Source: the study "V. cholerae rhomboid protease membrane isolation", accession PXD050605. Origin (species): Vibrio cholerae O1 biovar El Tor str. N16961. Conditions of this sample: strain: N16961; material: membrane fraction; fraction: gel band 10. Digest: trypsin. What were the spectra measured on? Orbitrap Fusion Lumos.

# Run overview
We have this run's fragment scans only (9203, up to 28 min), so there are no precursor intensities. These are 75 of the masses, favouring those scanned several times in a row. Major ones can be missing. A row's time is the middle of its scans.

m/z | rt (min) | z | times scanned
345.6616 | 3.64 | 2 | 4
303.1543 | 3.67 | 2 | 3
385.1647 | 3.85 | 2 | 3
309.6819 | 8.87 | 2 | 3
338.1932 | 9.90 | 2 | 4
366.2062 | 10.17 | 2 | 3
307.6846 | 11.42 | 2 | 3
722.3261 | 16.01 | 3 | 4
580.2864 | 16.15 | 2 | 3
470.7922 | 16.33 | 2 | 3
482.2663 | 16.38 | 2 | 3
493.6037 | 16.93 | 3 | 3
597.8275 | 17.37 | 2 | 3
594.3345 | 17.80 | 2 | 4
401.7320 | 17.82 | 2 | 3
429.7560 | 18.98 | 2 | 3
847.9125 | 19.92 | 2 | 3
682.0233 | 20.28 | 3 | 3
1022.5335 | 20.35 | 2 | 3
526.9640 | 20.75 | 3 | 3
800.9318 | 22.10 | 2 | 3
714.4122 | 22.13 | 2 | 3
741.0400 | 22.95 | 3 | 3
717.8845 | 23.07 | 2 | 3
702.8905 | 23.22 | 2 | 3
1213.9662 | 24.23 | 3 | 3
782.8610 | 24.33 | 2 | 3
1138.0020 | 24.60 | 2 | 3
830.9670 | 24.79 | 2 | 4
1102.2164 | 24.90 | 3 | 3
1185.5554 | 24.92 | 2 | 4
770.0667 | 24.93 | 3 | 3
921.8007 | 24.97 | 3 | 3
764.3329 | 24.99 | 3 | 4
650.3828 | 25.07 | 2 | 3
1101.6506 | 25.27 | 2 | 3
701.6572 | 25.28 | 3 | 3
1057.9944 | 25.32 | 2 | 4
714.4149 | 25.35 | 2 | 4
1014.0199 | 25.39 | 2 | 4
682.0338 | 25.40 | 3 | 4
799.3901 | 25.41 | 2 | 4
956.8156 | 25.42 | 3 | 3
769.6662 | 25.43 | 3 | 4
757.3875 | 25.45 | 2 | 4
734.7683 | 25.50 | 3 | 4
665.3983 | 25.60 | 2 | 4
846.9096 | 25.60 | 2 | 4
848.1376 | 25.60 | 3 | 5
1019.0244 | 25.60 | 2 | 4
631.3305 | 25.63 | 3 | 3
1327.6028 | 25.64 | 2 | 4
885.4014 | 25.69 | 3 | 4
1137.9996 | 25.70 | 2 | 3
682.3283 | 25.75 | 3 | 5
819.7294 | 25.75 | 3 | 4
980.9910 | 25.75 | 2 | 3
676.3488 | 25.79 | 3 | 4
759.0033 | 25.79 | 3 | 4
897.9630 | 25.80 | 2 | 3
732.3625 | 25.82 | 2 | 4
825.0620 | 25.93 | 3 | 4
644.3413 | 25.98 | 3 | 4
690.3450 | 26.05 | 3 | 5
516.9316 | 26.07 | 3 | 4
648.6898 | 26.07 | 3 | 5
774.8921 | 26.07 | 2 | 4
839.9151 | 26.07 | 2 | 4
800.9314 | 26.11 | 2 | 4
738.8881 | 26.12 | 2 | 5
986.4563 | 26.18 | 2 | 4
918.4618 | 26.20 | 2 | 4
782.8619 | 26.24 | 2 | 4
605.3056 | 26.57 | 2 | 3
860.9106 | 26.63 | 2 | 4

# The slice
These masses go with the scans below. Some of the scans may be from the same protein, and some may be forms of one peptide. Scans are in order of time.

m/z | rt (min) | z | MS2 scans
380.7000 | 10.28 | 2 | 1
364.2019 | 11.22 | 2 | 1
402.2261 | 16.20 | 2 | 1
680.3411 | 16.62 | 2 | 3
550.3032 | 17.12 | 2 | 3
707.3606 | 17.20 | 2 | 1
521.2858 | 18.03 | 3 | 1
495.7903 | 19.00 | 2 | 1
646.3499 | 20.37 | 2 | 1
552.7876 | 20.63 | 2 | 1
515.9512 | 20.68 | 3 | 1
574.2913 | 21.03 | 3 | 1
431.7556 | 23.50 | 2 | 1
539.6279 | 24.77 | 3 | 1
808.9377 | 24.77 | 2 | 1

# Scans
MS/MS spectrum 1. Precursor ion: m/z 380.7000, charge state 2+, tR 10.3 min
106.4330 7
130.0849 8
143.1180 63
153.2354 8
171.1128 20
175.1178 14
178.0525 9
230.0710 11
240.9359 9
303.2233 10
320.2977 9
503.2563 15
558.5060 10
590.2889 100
Ion assignments:
ion	m/z
y(5)	590.29
a(2)	143.12
b(2)	171.11
y(4)	503.26
y(1)	175.12
Candidate: AVSAQER 95%
From: TRAP C4-dicarboxylate transport system permease DctM subunit domain-containing protein (VC_0429, Q9KUT6)

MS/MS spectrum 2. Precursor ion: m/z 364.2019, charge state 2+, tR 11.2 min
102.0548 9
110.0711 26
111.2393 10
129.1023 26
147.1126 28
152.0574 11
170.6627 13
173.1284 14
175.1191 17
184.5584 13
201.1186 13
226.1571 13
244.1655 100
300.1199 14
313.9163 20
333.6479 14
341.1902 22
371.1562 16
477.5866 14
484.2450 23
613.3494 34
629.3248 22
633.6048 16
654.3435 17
Ion assignments:
ion	m/z
y(2)	244.17
y(1)	147.11
y(1)-H2O	129.10
b(5)	484.25
y(2)-H2O	226.16
imm. E	102.05
Candidate: VSEPAPK 25%
From: Uncharacterized protein (VC_0689, Q9KU40), if the peptide is right

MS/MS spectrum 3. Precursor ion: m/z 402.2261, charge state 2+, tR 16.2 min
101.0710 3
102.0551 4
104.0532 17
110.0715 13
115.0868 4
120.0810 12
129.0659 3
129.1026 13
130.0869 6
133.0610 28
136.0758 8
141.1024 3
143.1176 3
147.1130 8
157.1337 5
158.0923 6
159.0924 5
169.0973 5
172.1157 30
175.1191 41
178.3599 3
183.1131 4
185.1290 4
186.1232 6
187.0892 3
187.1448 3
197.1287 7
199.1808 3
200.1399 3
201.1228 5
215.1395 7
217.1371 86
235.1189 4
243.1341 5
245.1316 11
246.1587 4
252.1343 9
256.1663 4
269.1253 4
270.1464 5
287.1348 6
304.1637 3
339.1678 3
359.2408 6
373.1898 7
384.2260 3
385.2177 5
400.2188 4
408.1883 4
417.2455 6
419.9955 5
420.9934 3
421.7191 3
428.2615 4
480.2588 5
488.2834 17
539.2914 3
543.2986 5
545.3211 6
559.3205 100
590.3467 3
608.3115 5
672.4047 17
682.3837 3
Ion assignments:
ion	m/z
y(5)	559.32
a(2)	217.14
y(1)	175.12
imm. M	104.05
y(4)	488.28
y(6)	672.40
b(2)	245.13
LE-CO internal	215.14
y(1)-NH3	158.09
y(3)	417.25
y(2)-NH3	287.13
IA-CO internal	157.13
LE internal	243.13
y(3)-NH3	400.22
IAA internal	256.17
imm. E	102.06
IA internal	185.13
y(2)	304.16
Candidate: MIAALER 99%
From: Protease HtpX (htpX, Q9KSY9)

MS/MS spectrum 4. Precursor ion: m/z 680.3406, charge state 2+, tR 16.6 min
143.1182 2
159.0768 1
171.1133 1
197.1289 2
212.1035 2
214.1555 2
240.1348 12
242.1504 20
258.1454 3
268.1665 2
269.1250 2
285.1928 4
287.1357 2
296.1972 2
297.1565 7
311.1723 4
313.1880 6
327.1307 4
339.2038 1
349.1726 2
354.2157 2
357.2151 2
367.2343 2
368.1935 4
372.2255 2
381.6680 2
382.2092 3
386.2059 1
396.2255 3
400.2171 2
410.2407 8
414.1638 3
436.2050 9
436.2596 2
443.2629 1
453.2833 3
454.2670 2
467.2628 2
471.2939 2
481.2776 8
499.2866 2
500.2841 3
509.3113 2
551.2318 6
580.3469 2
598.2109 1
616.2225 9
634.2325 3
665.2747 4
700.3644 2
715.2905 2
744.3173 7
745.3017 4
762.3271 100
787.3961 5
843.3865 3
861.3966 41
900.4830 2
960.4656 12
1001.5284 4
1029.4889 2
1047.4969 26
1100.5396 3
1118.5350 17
Ion assignments:
ion	m/z
y(7)	762.33
y(8)	861.40
y(10)	1047.50
b(3)	242.15
y(11)	1118.54
y(9)	960.47
PNDSSD internal	616.22
y(4)	436.21
VVPN internal	410.24
b(6)-H2O	481.28
y(7)-H2O	744.32
y(5)	551.23
b(4)	313.19
y(6)	665.27
y(7)-NH3	745.30
VPN internal	311.17
PND internal	327.13
a(4)	285.19
y(8)-H2O	843.39
b(5)-H2O	382.21
PNDS internal	414.16
a(5)	372.23
b(6)	499.29
y(3)	349.17
a(6)	471.29
a(3)	214.16
VP internal	197.13
b(5)	400.22
VVP internal	296.20
PN internal	212.10
GI-CO internal	143.12
b(7)-H2O	580.35
y(10)-H2O	1029.49
y(7)(2+)	381.67
GI internal	171.11
Candidate: AGIASVVPNDSSDK 99%
From: Outer membrane protein W (ompW, P17266)
Another precursor seems to contribute: GTVVTISAEGPQAK [z=2] - b(2) 159.08, b(3) 258.15, b(4) 357.22, y(4) 443.26, y(5) 500.28, y(7) 700.36, y(8) 787.40, y(9) 900.48, y(10) 1001.53

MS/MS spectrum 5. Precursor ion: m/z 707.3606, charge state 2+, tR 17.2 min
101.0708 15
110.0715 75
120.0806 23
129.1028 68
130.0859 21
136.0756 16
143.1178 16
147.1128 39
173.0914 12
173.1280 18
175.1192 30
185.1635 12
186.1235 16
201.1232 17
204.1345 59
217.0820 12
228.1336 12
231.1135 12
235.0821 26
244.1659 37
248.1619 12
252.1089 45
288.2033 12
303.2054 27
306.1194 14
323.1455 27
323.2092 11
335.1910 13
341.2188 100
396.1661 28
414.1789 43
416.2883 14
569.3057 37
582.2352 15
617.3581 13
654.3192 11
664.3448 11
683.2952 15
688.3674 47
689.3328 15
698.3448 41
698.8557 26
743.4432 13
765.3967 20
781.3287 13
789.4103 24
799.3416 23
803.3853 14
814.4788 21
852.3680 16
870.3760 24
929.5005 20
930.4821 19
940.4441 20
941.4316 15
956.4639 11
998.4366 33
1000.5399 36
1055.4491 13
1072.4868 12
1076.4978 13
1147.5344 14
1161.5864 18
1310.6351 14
Ion assignments:
ion	m/z
QLV internal	341.22
imm. H	110.07
y(1)-H2O	129.10
y(2)	204.13
b(3)	414.18
y(1)	147.11
y(12)(2+)	569.31
y(11)	1000.54
b(10)	998.44
b(3)-H2O	396.17
y(3)	303.21
prec-NH3(2+)	698.86
b(9)	870.38
imm. F	120.08
b(8)	799.34
y(9)	814.48
y(1)-NH3	130.09
y(10)	929.50
b(9)-H2O	852.37
y(2)-H2O	186.12
imm. Q	101.07
b(5)-H2O	582.24
y(4)	416.29
y(8)	743.44
b(8)-H2O	781.33
Candidate: EFHADAGAAQLVGK 99%
From: Protease HtpX (htpX, Q9KSY9)

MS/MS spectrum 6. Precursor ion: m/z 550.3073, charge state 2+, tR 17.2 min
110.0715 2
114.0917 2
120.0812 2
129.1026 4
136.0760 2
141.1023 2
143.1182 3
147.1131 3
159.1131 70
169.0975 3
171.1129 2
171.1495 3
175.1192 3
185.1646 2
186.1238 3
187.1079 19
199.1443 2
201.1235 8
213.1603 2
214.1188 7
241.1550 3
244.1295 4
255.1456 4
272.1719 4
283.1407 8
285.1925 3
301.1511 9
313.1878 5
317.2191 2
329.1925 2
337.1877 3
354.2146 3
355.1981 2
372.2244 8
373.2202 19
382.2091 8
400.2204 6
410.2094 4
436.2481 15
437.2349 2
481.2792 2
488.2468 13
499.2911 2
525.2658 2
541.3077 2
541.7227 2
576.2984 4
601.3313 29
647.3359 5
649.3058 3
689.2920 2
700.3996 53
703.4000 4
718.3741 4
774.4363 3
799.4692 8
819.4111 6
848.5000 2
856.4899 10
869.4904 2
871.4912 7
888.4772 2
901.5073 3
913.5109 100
Ion assignments:
ion	m/z
y(9)	913.51
a(2)	159.11
y(6)	700.40
y(5)	601.33
b(2)	187.11
y(3)	373.22
y(4)	488.25
y(8)	856.49
b(4)	301.15
b(5)-H2O	382.21
y(7)	799.47
a(5)	372.22
b(4)-H2O	283.14
VGG internal	214.12
b(5)	400.22
VGGV internal	313.19
y(2)-NH3	255.15
y(2)	272.17
b(3)	244.13
y(1)	175.12
VV-CO internal	171.15
b(2)-H2O	169.10
VI internal	213.16
prec-H2O(2+)	541.31
b(6)-H2O	481.28
VI-CO internal	185.16
VV internal	199.14
b(6)	499.29
Candidate: SVGGVVIDTPR 99%
From: Protease HtpX (htpX, Q9KSY9)

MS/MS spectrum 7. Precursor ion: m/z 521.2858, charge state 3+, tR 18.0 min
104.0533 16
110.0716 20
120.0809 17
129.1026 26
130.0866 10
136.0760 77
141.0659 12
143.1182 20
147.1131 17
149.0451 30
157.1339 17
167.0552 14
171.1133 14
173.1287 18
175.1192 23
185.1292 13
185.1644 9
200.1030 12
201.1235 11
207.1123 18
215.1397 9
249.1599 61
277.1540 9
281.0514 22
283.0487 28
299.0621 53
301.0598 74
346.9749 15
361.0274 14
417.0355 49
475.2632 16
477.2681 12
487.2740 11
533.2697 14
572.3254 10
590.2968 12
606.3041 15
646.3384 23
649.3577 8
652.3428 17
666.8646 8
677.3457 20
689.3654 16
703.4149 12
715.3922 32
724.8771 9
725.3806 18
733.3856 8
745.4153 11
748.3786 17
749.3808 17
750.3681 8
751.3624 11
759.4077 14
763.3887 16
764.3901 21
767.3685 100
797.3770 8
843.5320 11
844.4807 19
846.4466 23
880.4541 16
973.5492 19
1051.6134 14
Ion assignments:
ion	m/z
y(1)	175.12
y(5)	646.34
y(8)	973.55
a(2)	157.13
y(12)(2+)	689.37
imm. M	104.05
y(6)	759.41
b(2)	185.13
y(8)(2+)	487.27
y(10)(2+)	572.33
y(13)(2+)	724.88
Candidate: IASM[Oxidation]GLTLLNDKNR 90%
From: TRAP C4-dicarboxylate transport system permease DctM subunit domain-containing protein (VC_0429, Q9KUT6)
Another precursor seems to contribute: AVNVNTNVAAMTAQR [z=3] - b(2) 171.11, y(4) 475.26, y(5) 606.30, y(6) 677.35, y(7) 748.38

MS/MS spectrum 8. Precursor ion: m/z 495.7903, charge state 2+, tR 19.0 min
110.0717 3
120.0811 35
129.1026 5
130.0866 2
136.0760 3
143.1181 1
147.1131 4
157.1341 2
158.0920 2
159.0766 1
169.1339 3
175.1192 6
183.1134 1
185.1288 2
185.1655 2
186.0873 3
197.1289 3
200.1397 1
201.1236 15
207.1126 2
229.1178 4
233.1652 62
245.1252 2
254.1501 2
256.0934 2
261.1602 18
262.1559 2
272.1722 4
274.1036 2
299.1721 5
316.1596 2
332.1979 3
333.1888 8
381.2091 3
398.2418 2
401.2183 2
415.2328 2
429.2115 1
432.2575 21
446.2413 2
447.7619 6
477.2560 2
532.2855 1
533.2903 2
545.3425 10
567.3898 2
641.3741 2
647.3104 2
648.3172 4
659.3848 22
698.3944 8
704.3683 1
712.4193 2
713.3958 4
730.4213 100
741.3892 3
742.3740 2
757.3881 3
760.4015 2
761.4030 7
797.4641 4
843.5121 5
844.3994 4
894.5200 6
Ion assignments:
ion	m/z
y(7)	730.42
a(2)	233.17
imm. F	120.08
y(6)	659.38
y(4)	432.26
b(2)	261.16
y(5)	545.34
y(3)	333.19
y(1)	175.12
y(8)	843.51
IAN internal	299.17
y(7)-NH3	713.40
AN internal	186.09
b(3)	332.20
b(4)	446.24
ANIV internal	398.24
IA-CO internal	157.13
y(2)-NH3	245.13
y(3)-NH3	316.16
IA internal	185.13
y(4)-NH3	415.23
y(1)-NH3	158.09
AS internal	159.08
b(4)-NH3	429.21
Candidate: FIANIVASR 99%
From: Protease HtpX (htpX, Q9KSY9)

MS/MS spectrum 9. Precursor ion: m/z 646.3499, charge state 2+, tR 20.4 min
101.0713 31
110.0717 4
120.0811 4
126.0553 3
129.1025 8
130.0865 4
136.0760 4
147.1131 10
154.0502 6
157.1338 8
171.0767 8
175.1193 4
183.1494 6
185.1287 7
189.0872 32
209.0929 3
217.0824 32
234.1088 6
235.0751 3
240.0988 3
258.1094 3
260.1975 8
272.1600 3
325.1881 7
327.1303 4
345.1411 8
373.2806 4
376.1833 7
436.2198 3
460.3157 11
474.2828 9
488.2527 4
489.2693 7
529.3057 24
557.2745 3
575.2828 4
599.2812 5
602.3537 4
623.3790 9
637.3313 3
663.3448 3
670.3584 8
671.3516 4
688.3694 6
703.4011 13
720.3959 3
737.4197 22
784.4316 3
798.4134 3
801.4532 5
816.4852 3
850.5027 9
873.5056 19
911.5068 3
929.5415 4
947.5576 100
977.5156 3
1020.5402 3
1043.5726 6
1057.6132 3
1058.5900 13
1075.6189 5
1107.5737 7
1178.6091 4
Relative to scan 7, this peptide measures about 270.15 Da lighter. Recurring here: scan 7's b(2). Shifted by that mass: scan 7's y(5) to 376.18 (y(3) here), y(6) to 489.27 (y(4) here), y(8) to 703.40 (y(6) here).
Ion assignments:
ion	m/z
y(8)	873.51
y(6)	703.40
y(1)	147.11
y(1)-H2O	129.10
a(2)	157.13
b(2)	185.13
y(10)	1107.57
y(4)	489.27
y(3)	376.18
y(10)-CH4SO	1043.57
y(5)	602.35
y(1)-NH3	130.09
y(11)	1178.61
y(7)	816.49
y(9)	1020.54
b(3)	272.16
Candidate: IASM[Oxidation]GLTLLNDK 99%
From: TRAP C4-dicarboxylate transport system permease DctM subunit domain-containing protein (VC_0429, Q9KUT6)
Another precursor seems to contribute: SEQPINYSLLK [z=2] - b(2) 217.08, y(2) 260.20, b(3) 345.14, y(3) 373.28, y(4) 460.32, y(5) 623.38, y(6) 737.42, y(7) 850.50, y(8) 947.56, y(9) 1075.62

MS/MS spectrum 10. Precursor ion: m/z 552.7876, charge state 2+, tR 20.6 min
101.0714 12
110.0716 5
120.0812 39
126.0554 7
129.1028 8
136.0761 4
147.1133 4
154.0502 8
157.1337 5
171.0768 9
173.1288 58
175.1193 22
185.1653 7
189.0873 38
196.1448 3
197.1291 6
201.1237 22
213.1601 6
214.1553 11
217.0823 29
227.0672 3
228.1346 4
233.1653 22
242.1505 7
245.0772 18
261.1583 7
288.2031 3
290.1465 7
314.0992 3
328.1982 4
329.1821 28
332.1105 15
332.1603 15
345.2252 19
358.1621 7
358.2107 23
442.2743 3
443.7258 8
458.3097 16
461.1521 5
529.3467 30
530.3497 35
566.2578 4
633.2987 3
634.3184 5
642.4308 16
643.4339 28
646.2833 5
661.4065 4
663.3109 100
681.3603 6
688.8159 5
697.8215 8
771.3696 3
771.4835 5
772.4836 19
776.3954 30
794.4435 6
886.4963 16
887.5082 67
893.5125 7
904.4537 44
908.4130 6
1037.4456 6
Ion assignments:
ion	m/z
y(5)	663.31
a(2)	173.13
y(7)	904.45
imm. F	120.08
y(6)	776.40
b(3)	329.18
LPF internal	358.21
b(2)	201.12
y(1)	175.12
y(5)(2+)	332.16
imm. Q	101.07
y(7)-H2O(2+)	443.73
y(2)	290.15
y(5)-NH3	646.28
y(4)	566.26
Candidate: TVQLPFEDR 99%
From: TRAP C4-dicarboxylate transport system permease DctM subunit domain-containing protein (VC_0429, Q9KUT6)

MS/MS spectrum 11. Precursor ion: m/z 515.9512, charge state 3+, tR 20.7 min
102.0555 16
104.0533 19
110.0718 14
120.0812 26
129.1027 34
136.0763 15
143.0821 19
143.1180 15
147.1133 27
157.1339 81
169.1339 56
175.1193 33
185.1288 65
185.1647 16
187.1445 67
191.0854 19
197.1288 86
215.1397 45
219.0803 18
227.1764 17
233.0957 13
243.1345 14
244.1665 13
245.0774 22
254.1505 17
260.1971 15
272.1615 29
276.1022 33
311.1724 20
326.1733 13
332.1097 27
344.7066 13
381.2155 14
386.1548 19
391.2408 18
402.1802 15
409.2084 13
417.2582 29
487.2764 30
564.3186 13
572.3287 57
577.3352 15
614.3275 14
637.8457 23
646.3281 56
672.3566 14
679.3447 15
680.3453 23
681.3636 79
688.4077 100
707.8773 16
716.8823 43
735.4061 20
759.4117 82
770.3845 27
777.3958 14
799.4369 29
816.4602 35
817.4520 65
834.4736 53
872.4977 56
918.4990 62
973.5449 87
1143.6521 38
Compared with scan 7, this peptide measures about 16.00 Da lighter. Recurring here: scan 7's b(2), y(1), y(5), y(6), y(8), y(8)(2+) and y(10)(2+). Moved by the same mass, divided by the ion's charge: scan 7's y(12)(2+) to 681.36, y(13)(2+) to 716.88.
Ion assignments:
ion	m/z
y(8)	973.54
LT-H2O internal	197.13
y(6)	759.41
a(2)	157.13
y(12)(2+)	681.36
LT-CO internal	187.14
b(2)	185.13
y(10)(2+)	572.33
y(5)	646.33
y(7)	872.50
LT internal	215.14
y(13)(2+)	716.88
y(10)	1143.65
y(1)	175.12
SMG internal	276.10
y(8)(2+)	487.28
b(3)	272.16
y(3)	417.26
y(11)(2+)	637.85
imm. M	104.05
SM-CO internal	191.09
SM internal	219.08
LL internal	227.18
b(3)-H2O	254.15
y(13)-H2O(2+)	707.88
y(12)-H2O(2+)	672.36
a(3)	244.17
Candidate: IASMGLTLLNDKNR 99%
From: TRAP C4-dicarboxylate transport system permease DctM subunit domain-containing protein (VC_0429, Q9KUT6)

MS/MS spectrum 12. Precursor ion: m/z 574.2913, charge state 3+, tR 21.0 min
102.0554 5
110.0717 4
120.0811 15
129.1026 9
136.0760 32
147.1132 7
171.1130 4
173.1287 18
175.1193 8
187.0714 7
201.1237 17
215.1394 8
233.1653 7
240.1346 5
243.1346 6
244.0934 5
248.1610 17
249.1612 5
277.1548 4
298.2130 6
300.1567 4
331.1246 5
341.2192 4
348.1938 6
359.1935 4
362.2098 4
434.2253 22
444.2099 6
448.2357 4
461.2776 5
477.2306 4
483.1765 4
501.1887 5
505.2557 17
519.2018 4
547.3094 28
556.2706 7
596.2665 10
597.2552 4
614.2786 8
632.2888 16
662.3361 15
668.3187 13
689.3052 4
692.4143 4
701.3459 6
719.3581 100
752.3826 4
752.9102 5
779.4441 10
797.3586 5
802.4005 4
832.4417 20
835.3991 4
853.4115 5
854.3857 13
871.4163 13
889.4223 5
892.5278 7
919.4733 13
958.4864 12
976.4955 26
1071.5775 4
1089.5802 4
Ion assignments:
ion	m/z
y(7)	719.36
y(5)	547.31
y(10)	976.50
y(4)	434.23
y(8)	832.44
a(2)	173.13
b(2)	201.12
y(2)	248.16
b(7)	632.29
y(6)	662.34
b(10)-H2O	871.42
y(9)	919.47
y(10)-H2O	958.49
y(1)-H2O	129.10
EL-CO internal	215.14
b(7)-H2O	614.28
GE internal	187.07
y(1)	147.11
y(7)-H2O	701.35
EL internal	243.13
SGGE internal	331.12
GGE internal	244.09
b(10)	889.42
imm. E	102.06
b(9)	802.40
y(11)	1089.58
GEL internal	300.16
y(3)-H2O	359.19
LG internal	171.11
y(11)-H2O	1071.58
Candidate: ISTSGGELGSLGDIGETK 99%
From: Outer membrane protein W (ompW, P17266)

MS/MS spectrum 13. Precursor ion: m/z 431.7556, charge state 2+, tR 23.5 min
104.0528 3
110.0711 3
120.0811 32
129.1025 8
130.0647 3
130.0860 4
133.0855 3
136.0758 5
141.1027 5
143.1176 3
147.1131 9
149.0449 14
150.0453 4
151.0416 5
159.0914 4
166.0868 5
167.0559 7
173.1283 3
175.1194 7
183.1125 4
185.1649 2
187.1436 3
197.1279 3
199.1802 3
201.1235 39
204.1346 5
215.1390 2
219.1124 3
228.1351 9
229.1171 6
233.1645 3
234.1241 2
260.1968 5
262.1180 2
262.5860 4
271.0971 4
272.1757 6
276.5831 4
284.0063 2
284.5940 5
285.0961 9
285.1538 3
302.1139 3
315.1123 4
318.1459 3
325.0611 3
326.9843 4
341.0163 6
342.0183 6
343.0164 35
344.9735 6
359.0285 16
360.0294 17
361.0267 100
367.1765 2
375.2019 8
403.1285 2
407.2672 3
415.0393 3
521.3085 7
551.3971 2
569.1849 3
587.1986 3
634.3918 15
Ion assignments:
ion	m/z
a(2)	201.12
imm. F	120.08
y(5)	634.39
y(1)	147.11
y(1)-H2O	129.10
LNF internal	375.20
y(4)	521.31
b(2)	229.12
y(2)	260.20
y(1)-NH3	130.09
y(3)	407.27
Candidate: DLLNFLK 99%
From: DNA-directed RNA polymerase subunit beta' (rpoC, Q9KV29)

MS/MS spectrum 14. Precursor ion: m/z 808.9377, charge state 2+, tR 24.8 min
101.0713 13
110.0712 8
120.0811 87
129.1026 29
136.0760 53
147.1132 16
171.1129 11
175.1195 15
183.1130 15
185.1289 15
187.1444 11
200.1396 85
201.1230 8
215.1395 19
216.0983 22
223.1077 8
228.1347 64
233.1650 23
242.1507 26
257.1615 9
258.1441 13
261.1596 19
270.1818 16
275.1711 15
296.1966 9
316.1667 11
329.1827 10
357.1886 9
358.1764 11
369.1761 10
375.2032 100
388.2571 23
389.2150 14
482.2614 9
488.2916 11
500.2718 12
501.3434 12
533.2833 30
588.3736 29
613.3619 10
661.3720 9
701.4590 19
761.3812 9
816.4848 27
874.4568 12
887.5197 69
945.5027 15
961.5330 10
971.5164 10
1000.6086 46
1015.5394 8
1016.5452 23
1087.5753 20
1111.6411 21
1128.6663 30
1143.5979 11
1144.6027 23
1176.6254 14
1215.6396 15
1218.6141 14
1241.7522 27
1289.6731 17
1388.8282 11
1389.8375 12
Ion assignments:
ion	m/z
y(9)	1016.55
y(10)	1087.58
b(2)	215.14
y(1)	175.12
y(8)	945.50
y(11)	1218.61
imm. Q	101.07
y(7)	874.46
a(2)	187.14
y(6)	761.38
Candidate: TLLAMAAALEQTVER 90%
From: PIN domain-containing protein (VC_2507, Q9KP69)
Another precursor seems to contribute: NLFLQIADISLLQK [z=2] - y(1) 147.11, b(2) 228.13, y(2) 275.17, b(3) 375.20, y(3) 388.26, b(4) 488.29, y(4) 501.34, y(5) 588.37, y(6) 701.46, y(7) 816.48, y(8) 887.52, y(9) 1000.61, y(10) 1128.67, y(11) 1241.75

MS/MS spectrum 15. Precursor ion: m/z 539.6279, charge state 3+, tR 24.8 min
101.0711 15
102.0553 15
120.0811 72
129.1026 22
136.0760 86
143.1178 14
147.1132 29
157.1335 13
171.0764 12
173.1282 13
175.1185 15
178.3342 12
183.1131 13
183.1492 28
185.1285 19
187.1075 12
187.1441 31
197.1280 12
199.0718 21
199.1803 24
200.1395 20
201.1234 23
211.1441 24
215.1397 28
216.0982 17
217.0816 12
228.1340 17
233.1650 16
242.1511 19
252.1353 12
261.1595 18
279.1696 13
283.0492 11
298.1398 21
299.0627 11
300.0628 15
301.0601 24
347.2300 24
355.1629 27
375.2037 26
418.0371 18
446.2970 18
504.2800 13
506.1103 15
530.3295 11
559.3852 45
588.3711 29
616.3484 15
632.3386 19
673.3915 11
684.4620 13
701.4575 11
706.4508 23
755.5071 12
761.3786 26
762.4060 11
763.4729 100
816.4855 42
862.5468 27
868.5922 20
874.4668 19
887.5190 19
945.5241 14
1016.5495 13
The same neutral mass as scan 14, in a different charge state and at about the same time. Recurring here: scan 14's b(2), y(1), y(6), y(7) and y(9).
Ion assignments:
ion	m/z
a(2)	187.14
b(2)	215.14
y(6)	761.38
y(7)	874.47
y(5)	632.34
imm. E	102.06
y(1)	175.12
imm. Q	101.07
y(4)	504.28
y(9)	1016.55
b(2)-H2O	197.13
Candidate: TLLAMAAALEQTVER 90%
From: PIN domain-containing protein (VC_2507, Q9KP69)
Another precursor seems to contribute: ESVGFLVTVK [z=2] - y(1) 147.11, b(2) 217.08, y(3) 347.23, y(4) 446.30, y(5) 559.39, y(6) 706.45, y(7) 763.47, y(8) 862.55

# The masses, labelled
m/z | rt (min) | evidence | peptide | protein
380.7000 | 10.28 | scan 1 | AVSAQER | TRAP C4-dicarboxylate transport system permease DctM subunit domain-containing protein (Q9KUT6)
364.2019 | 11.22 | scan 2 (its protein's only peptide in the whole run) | VSEPAPK (only a guess) | Uncharacterized protein (Q9KU40), if the peptide is right (rests on one peptide)
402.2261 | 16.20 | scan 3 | MIAALER | htpX
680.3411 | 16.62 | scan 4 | AGIASVVPNDSSDK | ompW
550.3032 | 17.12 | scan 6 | SVGGVVIDTPR | htpX
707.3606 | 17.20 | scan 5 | EFHADAGAAQLVGK | htpX
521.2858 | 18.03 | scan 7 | IASM[Oxidation]GLTLLNDKNR | TRAP C4-dicarboxylate transport system permease DctM subunit domain-containing protein (Q9KUT6)
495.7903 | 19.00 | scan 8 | FIANIVASR | htpX
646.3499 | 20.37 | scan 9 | IASM[Oxidation]GLTLLNDK | TRAP C4-dicarboxylate transport system permease DctM subunit domain-containing protein (Q9KUT6)
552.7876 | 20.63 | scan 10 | TVQLPFEDR | TRAP C4-dicarboxylate transport system permease DctM subunit domain-containing protein (Q9KUT6)
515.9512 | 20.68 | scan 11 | IASMGLTLLNDKNR | TRAP C4-dicarboxylate transport system permease DctM subunit domain-containing protein (Q9KUT6)
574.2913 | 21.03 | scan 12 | ISTSGGELGSLGDIGETK | ompW
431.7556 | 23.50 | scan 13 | DLLNFLK | rpoC
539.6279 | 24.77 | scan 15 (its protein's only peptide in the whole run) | TLLAMAAALEQTVER | PIN domain-containing protein (Q9KP69) (rests on one peptide)
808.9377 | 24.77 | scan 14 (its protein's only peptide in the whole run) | TLLAMAAALEQTVER | PIN domain-containing protein (Q9KP69) (rests on one peptide)

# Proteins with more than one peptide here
- Scans 1, 7, 9, 10 and 11: 4 peptides of TRAP C4-dicarboxylate transport system permease DctM subunit domain-containing protein (VC_0429, Q9KUT6). These scans cover residues 765-794 of its 854 residues.
- Scans 3, 5, 6 and 8: 4 peptides of Protease HtpX (htpX, Q9KSY9). These scans cover residues 65-75, 173-181, 221-234 and 237-243 of its 287 residues.
- Scans 4 and 12: 2 peptides of Outer membrane protein W (ompW, P17266). These scans cover residues 31-44 and 86-103 of its 217 residues.